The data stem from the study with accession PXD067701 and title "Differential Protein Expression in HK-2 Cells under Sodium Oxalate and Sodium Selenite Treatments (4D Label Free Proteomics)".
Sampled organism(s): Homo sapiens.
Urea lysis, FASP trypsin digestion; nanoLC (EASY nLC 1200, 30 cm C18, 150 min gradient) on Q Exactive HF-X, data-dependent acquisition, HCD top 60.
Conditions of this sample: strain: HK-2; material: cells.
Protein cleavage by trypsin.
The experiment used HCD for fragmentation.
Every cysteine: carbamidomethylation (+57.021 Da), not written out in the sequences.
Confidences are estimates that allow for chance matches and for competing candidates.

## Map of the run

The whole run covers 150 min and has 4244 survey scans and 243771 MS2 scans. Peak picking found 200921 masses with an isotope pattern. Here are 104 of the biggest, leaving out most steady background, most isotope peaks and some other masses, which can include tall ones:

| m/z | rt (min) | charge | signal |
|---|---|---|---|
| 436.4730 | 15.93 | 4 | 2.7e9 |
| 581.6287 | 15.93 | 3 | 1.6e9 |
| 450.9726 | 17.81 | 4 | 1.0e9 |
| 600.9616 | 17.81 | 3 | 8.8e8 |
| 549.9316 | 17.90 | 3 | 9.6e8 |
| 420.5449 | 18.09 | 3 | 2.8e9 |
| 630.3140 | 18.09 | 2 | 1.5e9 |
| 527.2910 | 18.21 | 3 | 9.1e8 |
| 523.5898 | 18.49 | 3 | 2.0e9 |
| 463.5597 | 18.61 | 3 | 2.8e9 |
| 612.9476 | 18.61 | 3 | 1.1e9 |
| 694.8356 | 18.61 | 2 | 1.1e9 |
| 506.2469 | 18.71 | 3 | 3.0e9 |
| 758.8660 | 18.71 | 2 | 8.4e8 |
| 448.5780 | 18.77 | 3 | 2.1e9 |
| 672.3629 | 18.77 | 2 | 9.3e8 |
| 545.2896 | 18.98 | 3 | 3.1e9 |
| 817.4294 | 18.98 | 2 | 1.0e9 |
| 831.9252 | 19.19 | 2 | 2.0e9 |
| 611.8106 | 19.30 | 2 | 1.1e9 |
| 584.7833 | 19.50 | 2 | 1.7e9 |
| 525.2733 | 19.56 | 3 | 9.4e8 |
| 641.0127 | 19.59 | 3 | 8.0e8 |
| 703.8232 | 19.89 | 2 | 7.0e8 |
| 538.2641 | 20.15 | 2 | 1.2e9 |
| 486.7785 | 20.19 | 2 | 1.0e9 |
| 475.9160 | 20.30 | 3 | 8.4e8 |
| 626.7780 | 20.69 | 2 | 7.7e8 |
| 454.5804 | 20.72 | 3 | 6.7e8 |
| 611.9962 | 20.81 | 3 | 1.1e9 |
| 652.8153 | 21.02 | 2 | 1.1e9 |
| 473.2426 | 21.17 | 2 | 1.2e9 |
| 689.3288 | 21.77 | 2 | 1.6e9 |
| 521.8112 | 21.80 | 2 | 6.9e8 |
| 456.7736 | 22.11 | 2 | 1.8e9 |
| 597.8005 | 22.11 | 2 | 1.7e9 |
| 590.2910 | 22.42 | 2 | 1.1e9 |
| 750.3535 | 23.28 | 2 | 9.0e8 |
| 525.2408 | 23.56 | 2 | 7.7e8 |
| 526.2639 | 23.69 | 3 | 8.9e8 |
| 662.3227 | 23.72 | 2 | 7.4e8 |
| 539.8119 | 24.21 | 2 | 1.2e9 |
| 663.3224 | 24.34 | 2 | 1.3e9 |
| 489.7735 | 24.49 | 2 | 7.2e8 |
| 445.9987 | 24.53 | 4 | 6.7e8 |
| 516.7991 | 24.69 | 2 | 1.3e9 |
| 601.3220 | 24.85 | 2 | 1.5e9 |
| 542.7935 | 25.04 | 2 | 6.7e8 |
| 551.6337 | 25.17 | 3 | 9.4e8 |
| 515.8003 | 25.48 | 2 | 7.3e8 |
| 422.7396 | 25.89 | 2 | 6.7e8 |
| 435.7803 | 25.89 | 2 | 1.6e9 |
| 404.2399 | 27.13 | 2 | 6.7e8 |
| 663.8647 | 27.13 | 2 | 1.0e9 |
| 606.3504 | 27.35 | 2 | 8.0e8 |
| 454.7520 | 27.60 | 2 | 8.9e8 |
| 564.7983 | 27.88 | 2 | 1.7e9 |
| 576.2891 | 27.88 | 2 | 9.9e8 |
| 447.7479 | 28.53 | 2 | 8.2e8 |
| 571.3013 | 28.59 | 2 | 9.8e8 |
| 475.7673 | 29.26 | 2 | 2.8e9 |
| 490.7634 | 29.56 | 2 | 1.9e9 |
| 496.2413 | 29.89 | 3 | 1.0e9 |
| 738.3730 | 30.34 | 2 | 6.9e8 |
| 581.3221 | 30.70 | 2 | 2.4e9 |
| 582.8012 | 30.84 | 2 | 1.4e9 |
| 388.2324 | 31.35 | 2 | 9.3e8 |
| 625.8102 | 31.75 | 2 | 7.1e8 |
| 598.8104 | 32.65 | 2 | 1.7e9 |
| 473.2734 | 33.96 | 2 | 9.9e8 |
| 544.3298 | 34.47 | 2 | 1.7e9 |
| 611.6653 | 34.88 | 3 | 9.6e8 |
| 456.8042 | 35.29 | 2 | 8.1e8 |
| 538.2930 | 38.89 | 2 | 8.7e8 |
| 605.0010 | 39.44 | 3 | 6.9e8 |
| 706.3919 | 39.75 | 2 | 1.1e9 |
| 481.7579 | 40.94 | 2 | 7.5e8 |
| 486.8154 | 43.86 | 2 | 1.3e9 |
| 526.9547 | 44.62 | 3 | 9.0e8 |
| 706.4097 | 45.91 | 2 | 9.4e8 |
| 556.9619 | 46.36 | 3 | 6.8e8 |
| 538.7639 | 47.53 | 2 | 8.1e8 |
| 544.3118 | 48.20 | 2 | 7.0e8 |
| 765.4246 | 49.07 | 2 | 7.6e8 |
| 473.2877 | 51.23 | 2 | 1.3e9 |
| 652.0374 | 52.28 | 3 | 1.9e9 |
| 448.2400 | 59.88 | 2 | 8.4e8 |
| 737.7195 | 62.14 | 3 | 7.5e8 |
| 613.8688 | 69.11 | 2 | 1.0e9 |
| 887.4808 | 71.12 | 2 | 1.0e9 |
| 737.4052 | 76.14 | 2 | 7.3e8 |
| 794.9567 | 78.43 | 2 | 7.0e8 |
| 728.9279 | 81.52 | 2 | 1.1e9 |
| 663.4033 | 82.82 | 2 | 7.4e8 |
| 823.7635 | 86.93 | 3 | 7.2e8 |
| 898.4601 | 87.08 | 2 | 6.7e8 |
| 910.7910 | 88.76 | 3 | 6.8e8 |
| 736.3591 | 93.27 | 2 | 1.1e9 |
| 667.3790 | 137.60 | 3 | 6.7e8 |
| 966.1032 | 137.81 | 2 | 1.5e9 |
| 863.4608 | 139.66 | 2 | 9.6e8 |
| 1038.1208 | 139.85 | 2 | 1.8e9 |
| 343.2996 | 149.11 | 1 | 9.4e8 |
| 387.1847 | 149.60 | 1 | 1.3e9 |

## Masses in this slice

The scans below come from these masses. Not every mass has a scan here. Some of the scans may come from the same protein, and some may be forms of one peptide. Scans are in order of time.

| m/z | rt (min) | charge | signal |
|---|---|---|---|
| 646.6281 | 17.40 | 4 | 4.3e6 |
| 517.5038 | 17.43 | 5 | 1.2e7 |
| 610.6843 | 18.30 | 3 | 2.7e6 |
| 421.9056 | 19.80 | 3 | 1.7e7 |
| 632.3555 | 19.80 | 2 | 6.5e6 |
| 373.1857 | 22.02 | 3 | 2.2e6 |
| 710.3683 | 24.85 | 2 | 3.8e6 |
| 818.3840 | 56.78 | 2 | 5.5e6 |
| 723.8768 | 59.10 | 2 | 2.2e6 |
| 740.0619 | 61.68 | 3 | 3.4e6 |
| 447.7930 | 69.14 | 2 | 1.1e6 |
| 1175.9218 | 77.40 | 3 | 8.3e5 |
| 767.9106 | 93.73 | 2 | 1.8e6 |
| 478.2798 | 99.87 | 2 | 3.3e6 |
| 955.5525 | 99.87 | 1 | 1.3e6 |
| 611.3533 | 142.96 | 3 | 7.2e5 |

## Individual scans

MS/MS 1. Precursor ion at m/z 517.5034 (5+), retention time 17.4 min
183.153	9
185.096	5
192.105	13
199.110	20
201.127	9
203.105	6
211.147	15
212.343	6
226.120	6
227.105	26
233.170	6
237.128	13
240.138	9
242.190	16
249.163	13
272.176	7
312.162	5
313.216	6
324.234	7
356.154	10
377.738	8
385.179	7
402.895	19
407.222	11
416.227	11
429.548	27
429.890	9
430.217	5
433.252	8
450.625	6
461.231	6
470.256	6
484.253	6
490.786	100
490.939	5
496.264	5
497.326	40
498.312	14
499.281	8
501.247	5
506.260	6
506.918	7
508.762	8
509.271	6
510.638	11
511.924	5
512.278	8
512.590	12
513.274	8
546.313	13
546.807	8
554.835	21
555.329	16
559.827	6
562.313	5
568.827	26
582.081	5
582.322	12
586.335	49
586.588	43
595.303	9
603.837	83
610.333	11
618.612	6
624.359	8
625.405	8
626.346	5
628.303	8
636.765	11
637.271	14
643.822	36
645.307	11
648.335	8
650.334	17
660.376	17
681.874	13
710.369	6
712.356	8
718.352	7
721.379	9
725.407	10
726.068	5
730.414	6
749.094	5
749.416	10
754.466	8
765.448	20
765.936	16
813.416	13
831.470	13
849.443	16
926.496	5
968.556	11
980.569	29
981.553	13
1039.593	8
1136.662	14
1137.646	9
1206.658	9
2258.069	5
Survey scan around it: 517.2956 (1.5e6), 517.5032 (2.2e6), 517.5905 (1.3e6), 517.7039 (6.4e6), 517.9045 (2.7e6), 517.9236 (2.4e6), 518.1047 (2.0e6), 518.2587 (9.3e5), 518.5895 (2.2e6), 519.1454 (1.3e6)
Suggested sequence: LKPATDKDGKPLLPEPEEKPKPR
Match probability: 99%
Source protein: Calpastatin (CAST, P20810)
Ions assigned:
b2 242.190
y4++ 249.163
y2 272.176
y5++ 313.216
PLL internal 324.234
y6++ 377.738
PATD internal 385.179
y10+++ 402.895
y7-H2O++ 433.252
y8++ 490.786
y4 497.326
y13+++ 510.638
PATDK internal 513.274
y9-H2O++ 546.313
y10++ 603.837
b12-NH3++ 624.359
b6 626.346
PATDKD internal 628.303
y11++ 660.376
y19+++ 725.407
y20+++ 749.094
y6 754.466
y13++ 765.448
b9 926.496
y8 980.569
y10 1206.658

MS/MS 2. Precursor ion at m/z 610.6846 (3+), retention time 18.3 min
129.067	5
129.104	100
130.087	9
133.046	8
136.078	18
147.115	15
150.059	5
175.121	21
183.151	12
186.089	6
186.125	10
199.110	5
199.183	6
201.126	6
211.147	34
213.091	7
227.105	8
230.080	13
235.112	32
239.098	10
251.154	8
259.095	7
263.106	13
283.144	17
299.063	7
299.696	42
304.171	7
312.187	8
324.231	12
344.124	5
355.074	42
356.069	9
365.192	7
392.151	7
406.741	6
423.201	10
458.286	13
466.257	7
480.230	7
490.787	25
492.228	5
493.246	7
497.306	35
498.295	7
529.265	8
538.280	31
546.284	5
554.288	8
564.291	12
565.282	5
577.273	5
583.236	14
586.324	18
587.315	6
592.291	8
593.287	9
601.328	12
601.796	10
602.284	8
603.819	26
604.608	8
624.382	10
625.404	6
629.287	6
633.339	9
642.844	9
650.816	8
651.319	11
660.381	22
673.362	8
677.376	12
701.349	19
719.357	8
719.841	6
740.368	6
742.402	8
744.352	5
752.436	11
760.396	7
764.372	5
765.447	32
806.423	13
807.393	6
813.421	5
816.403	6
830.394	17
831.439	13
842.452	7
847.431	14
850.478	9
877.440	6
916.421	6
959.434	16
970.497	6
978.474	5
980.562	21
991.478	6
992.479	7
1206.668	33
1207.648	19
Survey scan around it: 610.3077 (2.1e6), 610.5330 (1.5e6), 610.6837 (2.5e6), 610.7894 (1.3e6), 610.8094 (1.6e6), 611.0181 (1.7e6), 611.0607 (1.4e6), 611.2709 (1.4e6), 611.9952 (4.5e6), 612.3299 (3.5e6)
Relative to scan 1, the neutral mass is about 753.45 Da lighter. The peaks in common include scan 1's y8, y8++, y10, y11++ and y13++.
Suggested sequence: DGKPLLPEPEEKPKPR
Match probability: 90%
Source protein: Calpastatin (CAST, P20810)
Ions assigned:
y1 175.121
b3-H2O 283.144
y8++ 490.787
b6 624.382
y11++ 660.381
y13++ 765.447
b8 850.478
y8 980.562
y10 1206.668

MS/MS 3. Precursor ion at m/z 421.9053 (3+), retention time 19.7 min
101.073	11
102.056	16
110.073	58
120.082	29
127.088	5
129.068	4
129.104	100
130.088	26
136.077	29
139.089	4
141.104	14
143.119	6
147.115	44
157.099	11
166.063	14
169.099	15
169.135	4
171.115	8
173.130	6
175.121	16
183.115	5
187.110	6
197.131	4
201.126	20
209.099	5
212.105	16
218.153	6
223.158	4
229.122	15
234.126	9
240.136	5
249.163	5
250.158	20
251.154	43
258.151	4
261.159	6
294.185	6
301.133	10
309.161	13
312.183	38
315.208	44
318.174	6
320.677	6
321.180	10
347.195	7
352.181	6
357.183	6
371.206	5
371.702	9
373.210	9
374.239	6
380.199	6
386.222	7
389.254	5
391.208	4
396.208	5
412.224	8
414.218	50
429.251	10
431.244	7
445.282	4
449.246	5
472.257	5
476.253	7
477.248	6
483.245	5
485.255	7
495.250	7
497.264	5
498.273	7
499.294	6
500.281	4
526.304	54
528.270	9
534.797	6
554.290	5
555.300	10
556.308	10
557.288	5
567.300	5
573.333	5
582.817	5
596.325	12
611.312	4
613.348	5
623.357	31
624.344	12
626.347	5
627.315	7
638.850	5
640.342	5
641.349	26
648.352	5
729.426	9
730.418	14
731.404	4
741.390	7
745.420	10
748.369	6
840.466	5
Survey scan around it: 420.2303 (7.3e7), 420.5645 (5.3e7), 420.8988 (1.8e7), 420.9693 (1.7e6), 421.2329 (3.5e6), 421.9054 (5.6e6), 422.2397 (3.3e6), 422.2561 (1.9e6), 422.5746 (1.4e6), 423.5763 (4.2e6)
Suggested sequence: IHYINPPNPAK
Match probability: 99%
Source protein: mRNA export factor RAE1 (RAE1, P78406)
Ions assigned:
imm. H 110.073
y1-H2O 129.104
y1-NH3 130.088
imm. Y 136.077
PA-CO internal 141.104
y1 147.115
PA internal 169.099
y2-NH3 201.126
NP internal 212.105
y2 218.153
a2 223.158
b2 251.154
HY internal 301.133
NPP internal 309.161
y6++ 312.183
y3 315.208
b5++ 321.180
PNPA internal 380.199
a3 386.222
b3-H2O 396.208
y4-NH3 412.224
b3 414.218
y4 429.251
PPNPA internal 477.248
y5 526.304
y10-NH3++ 567.300
y6 623.357
b5 641.349

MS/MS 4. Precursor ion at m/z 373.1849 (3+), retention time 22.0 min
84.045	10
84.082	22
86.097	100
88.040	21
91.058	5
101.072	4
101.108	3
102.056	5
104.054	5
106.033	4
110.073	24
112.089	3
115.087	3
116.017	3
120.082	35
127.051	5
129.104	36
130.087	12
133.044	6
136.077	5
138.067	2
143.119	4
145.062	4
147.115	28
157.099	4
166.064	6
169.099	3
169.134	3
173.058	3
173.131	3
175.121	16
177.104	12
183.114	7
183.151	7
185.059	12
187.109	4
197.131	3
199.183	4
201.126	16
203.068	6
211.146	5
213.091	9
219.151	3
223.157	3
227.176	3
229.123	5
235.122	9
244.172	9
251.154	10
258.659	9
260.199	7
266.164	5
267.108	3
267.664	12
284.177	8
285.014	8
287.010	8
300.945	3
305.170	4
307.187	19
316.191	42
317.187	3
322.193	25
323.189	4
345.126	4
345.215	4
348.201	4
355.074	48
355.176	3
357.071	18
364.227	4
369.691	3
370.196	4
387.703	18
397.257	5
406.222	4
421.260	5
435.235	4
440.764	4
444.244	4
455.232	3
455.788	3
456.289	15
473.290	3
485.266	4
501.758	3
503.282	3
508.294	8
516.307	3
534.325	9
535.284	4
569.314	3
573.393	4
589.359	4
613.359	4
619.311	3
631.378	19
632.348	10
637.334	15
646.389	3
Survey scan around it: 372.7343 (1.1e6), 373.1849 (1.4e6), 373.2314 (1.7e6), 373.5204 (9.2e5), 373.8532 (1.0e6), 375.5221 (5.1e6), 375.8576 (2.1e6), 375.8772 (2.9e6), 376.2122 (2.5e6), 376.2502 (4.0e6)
Suggested sequence: DDLHESVFR
Match probability: 99%
Source protein: Dystonin (DST, Q03001)
Ions assigned:
imm. E-H2O 84.045
imm. L/I 86.097
a1 88.040
imm. E 102.056
imm. H 110.073
imm. R-NH3 112.089
imm. F 120.082
y1 175.121
a2 203.068
y2 322.193
y6++ 387.703
y3 421.260
y7-H2O++ 435.235
y7++ 444.244
y8++ 501.758
y4 508.294
y5 637.334

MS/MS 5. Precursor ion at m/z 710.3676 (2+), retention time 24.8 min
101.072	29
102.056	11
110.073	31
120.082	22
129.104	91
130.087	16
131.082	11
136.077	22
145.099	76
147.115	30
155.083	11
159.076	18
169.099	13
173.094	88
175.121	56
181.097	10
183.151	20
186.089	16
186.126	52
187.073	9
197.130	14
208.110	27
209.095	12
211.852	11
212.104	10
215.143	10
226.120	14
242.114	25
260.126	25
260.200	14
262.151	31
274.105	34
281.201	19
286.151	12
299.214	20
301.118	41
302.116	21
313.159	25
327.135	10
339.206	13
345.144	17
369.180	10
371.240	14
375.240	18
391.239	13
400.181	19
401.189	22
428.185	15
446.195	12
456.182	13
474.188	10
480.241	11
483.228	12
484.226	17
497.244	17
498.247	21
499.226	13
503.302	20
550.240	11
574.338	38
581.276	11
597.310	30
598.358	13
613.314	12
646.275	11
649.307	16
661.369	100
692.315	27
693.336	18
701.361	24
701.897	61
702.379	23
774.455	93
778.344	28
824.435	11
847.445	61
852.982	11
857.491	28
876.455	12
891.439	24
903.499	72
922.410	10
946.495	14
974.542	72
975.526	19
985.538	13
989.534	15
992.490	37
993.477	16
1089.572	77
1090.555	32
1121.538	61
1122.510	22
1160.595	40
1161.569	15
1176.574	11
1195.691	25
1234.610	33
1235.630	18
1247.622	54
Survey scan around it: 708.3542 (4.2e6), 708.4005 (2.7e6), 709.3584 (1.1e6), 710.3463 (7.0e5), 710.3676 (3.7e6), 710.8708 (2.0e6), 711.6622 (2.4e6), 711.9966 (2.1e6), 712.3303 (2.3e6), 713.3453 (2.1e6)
Suggested sequence: TASADAELSAQLSR
Match probability: 99%
Source protein: EF-hand domain-containing protein D1 (EFHD1, Q9BUP0)
Ions assigned:
imm. Q 101.072
imm. E 102.056
a2 145.099
b2-H2O 155.083
b2 173.094
y1 175.121
b3-H2O 242.114
b3 260.126
y2 262.151
SAD internal 274.105
b4-H2O 313.159
ASAD internal 345.144
y3 375.240
b5-H2O 428.185
b5 446.195
b6-H2O 499.226
y4 503.302
y5 574.338
b7 646.275
y6 661.369
precursor-H2O++ 701.361
y7 774.455
y8 903.499
y9 974.542
y10 1089.572
y11 1160.595
y12 1247.622

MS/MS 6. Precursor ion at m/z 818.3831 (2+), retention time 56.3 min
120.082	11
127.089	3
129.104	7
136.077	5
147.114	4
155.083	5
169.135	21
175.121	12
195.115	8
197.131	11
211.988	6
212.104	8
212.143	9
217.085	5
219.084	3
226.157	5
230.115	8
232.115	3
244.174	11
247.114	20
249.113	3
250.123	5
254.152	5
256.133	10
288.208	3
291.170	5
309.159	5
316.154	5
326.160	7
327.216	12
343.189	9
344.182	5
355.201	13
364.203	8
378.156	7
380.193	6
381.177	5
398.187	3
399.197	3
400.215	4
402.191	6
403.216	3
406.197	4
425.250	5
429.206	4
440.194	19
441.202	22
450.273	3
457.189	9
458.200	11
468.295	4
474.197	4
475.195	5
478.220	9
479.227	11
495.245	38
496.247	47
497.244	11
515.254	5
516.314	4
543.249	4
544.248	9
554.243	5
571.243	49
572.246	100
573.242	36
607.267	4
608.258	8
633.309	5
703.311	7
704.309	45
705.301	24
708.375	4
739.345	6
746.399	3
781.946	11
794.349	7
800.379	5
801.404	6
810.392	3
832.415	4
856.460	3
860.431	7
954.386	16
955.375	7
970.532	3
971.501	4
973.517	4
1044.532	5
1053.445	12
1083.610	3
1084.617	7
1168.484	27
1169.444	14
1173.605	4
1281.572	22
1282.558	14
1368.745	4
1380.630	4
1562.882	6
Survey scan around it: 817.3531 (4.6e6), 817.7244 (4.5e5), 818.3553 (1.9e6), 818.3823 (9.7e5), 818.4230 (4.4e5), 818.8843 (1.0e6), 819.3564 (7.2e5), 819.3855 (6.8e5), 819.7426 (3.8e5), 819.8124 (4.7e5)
Suggested sequence: TGPVLDVCWSDDGSK
Match probability: 90%
Source protein: mRNA export factor RAE1 (RAE1, P78406)
Ions assigned:
y1-H2O 129.104
y1 147.114
b3 256.133
y3 291.170
b4 355.201
y4 406.197
b5-H2O 450.273
y6 608.258
y13++ 739.345
y7 794.349
y8 954.386
y9 1053.445
y10 1168.484
y11 1281.572
y12 1380.630

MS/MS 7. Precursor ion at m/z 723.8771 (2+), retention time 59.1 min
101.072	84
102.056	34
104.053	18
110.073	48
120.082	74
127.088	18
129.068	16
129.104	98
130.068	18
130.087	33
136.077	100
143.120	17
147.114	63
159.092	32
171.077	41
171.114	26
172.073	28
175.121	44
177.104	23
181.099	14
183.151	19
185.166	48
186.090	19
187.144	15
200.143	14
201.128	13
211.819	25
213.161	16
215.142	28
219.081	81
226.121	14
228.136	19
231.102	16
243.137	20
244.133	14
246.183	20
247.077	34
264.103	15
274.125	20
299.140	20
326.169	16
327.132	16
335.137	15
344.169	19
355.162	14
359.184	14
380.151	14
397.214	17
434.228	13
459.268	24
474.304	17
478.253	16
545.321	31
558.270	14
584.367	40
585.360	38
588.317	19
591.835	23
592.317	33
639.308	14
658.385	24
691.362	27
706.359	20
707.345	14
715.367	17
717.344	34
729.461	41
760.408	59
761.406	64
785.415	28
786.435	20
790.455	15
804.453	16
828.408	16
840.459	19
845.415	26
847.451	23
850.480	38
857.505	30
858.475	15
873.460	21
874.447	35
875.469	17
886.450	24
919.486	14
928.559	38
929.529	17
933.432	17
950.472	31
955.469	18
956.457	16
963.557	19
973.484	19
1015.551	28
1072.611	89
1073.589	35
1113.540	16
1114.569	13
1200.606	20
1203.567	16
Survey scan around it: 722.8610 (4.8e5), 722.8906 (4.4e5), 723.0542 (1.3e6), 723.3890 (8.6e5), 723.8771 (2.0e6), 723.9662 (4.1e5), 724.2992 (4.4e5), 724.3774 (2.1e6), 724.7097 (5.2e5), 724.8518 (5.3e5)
Suggested sequence: DMQGSAQALAEVVK
Match probability: 99%
Source protein: Dystonin (DST, Q03001)
Ions assigned:
imm. Q 101.072
imm. E 102.056
imm. M 104.053
y1-H2O 129.104
y1-NH3 130.087
y1 147.114
a2 219.081
y2 246.183
b2 247.077
y4 474.304
y5 545.321
y12-H2O++ 591.835
y12-NH3++ 592.317
precursor-NH3++ 715.367
y7 729.461
y8 857.505
y9 928.559
y11 1072.611

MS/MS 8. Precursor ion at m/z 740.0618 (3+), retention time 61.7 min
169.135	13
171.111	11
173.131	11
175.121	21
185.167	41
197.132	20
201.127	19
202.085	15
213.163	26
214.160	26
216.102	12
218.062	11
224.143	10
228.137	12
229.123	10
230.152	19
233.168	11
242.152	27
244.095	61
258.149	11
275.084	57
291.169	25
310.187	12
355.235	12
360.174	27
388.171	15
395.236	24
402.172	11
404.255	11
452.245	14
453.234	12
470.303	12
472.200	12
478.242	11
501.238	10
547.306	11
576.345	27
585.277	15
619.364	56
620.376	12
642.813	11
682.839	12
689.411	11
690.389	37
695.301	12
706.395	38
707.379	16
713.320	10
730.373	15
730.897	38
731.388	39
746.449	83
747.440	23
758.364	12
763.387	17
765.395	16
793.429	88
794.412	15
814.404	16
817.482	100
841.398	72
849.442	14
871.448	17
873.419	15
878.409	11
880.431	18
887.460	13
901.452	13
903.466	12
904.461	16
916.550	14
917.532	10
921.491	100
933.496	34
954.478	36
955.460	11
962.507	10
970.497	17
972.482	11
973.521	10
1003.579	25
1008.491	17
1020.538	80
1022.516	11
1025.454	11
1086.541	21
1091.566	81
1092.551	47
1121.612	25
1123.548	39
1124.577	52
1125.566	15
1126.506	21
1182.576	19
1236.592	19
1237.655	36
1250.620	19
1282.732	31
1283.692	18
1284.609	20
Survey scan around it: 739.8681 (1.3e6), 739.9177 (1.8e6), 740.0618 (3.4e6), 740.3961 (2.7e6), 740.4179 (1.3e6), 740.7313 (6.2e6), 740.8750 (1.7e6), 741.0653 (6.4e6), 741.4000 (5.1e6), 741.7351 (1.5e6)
Suggested sequence: TKPQDMISAGGESVAGITAISGK
Match probability: 99%
Source protein: Calpastatin (CAST, P20810)
Ions assigned:
b4++ 228.137
b2 230.152
y3 291.169
y4 404.255
b9-NH3++ 478.242
y6 576.345
b13-H2O++ 642.813
y7 689.411
y8 746.449
b7 814.404
y9 817.482
b8 901.452
y10 916.550
b9-H2O 954.478
b9-NH3 955.460
b9 972.482
y11 1003.579
b11 1086.541
b13-H2O 1284.609

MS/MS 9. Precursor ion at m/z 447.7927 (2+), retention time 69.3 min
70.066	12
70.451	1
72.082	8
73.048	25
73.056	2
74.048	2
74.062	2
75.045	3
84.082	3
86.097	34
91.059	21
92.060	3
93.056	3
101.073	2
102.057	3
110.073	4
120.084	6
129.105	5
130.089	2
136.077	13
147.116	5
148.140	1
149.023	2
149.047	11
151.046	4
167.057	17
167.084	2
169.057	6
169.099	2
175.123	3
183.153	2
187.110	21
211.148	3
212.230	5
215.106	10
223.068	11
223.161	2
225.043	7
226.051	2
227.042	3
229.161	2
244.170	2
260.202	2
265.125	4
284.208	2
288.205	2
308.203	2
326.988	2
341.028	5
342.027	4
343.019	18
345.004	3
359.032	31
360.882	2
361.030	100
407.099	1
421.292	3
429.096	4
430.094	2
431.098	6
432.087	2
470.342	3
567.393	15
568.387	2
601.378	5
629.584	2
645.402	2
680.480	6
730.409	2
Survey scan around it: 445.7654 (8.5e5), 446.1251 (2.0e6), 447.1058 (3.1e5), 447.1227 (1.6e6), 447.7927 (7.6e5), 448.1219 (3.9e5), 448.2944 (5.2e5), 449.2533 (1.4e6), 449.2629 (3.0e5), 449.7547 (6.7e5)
Suggested sequence: DVLPPIIK
Match probability: 98%
Source protein: Dystonin (DST, Q03001) (or a close relative)
Ions assigned:
imm. P 70.066
imm. V 72.082
imm. K-NH3 84.082
imm. L/I 86.097
y1-H2O 129.105
y1-NH3 130.089
y1 147.116
a2 187.110
b2 215.106
y2 260.202
LPP internal 308.203
y4 470.342
y5 567.393
y6 680.480

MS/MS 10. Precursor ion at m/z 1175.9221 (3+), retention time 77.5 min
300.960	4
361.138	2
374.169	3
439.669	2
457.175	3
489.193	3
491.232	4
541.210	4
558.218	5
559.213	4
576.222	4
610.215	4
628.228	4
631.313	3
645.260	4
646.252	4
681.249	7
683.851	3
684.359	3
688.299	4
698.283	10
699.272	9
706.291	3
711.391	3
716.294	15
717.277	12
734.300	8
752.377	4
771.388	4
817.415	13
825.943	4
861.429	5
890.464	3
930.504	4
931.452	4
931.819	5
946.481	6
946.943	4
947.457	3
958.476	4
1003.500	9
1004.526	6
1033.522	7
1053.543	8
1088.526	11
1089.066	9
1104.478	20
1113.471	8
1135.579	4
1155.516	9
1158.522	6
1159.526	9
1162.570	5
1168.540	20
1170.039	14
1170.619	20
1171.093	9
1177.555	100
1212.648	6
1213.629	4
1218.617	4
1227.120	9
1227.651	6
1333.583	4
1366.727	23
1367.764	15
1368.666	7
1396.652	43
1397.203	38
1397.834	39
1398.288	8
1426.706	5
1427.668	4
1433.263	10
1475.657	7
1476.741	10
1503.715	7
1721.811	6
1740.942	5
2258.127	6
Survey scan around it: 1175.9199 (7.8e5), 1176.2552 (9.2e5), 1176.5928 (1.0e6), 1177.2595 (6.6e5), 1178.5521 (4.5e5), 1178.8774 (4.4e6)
Suggested sequence: SN(+0.98)GTNTSAPQDIYAVNGIAFHPVHGTLATVGSDGR
Match probability: 30%
Lower-ranked matches: SNGTNTSAPQDIYAVN(+0.98)GIAFHPVHGTLATVGSDGR (prob. 15%)
Too few site-determining ions to place the modification firmly.
Source protein: mRNA export factor RAE1 (RAE1, P78406), if the peptide is right
Ions assigned (top candidate):
b4 361.138
b5-H2O 457.175
b6-H2O 558.218
b6 576.222
y14++ 683.851
y14++ isotope 684.359
a8 706.291
b8-H2O 716.294
b8-NH3 717.277
b8 734.300
y15++ 752.377
y16-NH3++ 817.415
y17++ 861.429
y19++ 946.481
y10-H2O 958.476
y20++ 1003.500
y11 1033.522
b23-NH3++ 1170.039
y14 1366.727

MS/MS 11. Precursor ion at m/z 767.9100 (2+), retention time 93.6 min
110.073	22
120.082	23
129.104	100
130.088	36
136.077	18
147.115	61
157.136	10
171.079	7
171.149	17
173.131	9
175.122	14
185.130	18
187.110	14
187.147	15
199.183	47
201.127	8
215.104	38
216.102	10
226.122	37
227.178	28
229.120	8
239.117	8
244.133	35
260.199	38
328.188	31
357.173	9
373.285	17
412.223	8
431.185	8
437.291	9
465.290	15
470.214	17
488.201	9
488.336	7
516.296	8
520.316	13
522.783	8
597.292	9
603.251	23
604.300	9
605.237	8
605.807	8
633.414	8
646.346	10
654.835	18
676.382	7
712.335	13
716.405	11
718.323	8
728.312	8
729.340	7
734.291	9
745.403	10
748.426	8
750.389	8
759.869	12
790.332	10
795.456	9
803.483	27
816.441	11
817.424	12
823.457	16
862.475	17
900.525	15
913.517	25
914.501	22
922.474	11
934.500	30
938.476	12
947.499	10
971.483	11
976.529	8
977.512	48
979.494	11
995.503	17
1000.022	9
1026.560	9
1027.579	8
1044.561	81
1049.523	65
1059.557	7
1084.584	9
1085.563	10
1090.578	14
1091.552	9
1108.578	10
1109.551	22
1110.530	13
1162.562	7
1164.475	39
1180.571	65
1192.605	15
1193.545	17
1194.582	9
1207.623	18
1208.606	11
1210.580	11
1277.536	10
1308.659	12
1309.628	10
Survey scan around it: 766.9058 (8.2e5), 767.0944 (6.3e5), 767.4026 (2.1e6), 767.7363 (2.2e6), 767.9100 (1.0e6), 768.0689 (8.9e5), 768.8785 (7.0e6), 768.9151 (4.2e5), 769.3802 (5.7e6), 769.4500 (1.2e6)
Suggested sequence: DVIYPMAVVATAER
Match probability: 99%
Source protein: mRNA export factor RAE1 (RAE1, P78406)
Ions assigned:
imm. Y 136.077
y1 175.122
a2 187.110
b2 215.104
b3 328.188
y10++ 522.783
y11++ 604.300
y6 646.346
y8 816.441
y9 947.499
y10-H2O 1026.560
y10 1044.561
b10 1059.557
y11 1207.623

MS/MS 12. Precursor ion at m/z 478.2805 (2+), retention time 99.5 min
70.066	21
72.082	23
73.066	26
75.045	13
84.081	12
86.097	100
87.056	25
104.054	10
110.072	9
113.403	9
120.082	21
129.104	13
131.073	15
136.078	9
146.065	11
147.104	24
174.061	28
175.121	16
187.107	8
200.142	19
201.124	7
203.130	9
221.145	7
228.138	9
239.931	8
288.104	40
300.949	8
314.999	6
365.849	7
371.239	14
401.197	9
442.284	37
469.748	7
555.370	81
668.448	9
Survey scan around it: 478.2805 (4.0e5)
Suggested sequence: (+42.01)-MNILAPVR
Match probability: 99%
Source protein: Ras-related protein Rab-34 (RAB34, Q9BZG1)
Ions assigned:
imm. P 70.066
imm. V 72.082
imm. L/I 86.097
imm. N 87.056
imm. M 104.054
a1 146.065
b1 174.061
y1 175.121
NI-CO internal 200.142
NI internal 228.138
b2 288.104
y3 371.239
b3 401.197
y4 442.284
y5 555.370
y6 668.448

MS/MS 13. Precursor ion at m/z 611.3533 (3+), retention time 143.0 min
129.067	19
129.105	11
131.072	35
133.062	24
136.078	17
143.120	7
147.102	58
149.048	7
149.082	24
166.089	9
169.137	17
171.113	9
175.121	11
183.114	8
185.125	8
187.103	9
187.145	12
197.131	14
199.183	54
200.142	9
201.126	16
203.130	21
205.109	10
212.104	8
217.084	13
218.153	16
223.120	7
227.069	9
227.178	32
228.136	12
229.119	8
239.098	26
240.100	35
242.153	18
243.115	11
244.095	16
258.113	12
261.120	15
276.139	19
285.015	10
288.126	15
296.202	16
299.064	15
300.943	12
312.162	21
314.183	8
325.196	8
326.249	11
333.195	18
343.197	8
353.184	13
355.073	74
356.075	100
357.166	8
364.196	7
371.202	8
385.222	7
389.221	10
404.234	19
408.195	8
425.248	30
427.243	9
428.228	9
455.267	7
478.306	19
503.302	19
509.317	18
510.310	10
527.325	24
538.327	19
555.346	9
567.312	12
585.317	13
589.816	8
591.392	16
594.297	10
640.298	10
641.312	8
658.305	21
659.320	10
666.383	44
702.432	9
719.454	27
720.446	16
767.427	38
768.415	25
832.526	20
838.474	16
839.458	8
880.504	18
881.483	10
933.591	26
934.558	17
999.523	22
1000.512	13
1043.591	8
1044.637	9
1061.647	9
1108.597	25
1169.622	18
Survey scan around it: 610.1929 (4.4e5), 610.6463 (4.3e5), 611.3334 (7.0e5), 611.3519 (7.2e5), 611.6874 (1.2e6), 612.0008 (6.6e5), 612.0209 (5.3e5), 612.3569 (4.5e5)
Suggested sequence: EQLSEALQTIQLFLAK
Match probability: 99%
Source protein: Dystonin (DST, Q03001)
Ions assigned:
y1-H2O 129.105
y2-H2O 200.142
y2-NH3 201.126
y2 218.153
b2-H2O 240.100
b2 258.113
y5++ 296.202
a3 343.197
b3-H2O 353.184
b3 371.202
y4 478.306
y5 591.392
b6-H2O 640.298
b6 658.305
y6-NH3 702.432
y6 719.454
y7 832.526
y8 933.591
b9 1000.512
y9-NH3 1044.637
y9 1061.647

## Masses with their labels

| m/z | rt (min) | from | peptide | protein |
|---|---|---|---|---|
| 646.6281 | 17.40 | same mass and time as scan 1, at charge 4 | LKPATDKDGKPLLPEPEEKPKPR | CAST |
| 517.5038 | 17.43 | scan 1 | LKPATDKDGKPLLPEPEEKPKPR | CAST |
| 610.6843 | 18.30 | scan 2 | DGKPLLPEPEEKPKPR | CAST |
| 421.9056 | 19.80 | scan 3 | IHYINPPNPAK | RAE1 |
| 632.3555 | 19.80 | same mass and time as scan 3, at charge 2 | IHYINPPNPAK | RAE1 |
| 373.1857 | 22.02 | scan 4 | DDLHESVFR | DST |
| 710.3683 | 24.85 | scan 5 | TASADAELSAQLSR | EFHD1 |
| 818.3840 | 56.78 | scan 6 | TGPVLDVCWSDDGSK | RAE1 |
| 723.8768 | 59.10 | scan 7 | DMQGSAQALAEVVK | DST |
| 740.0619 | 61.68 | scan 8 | TKPQDMISAGGESVAGITAISGK | CAST |
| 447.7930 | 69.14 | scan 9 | DVLPPIIK | DST (or a close relative) |
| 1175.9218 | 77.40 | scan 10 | SN(+0.98)GTNTSAPQDIYAVNGIAFHPVHGTLATVGSDGR (only a guess) | RAE1, if the peptide is right |
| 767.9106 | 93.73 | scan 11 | DVIYPMAVVATAER | RAE1 |
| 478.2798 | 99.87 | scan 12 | (+42.01)-MNILAPVR | RAB34 |
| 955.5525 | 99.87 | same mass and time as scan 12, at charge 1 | (+42.01)-MNILAPVR | RAB34 |
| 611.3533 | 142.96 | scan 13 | EQLSEALQTIQLFLAK | DST |

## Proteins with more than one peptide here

- Scans 1, 2 and 8: 3 peptides of Calpastatin (CAST, P20810). These scans cover residues 101-123 and 341-363 of its 708 residues.
- Scans 3, 6 and 11: 3 peptides of mRNA export factor RAE1 (RAE1, P78406). These scans cover residues 86-100, 177-190 and 242-252 of its 368 residues. Scan 10 may belong here too.
- Scans 4, 7, 9 and 13: 4 peptides of Dystonin (DST, Q03001). These scans cover residues 1097-1105, 1486-1501, 2708-2715 and 3692-3705 of its 7570 residues. 1 of the peptides could also come from a close relative.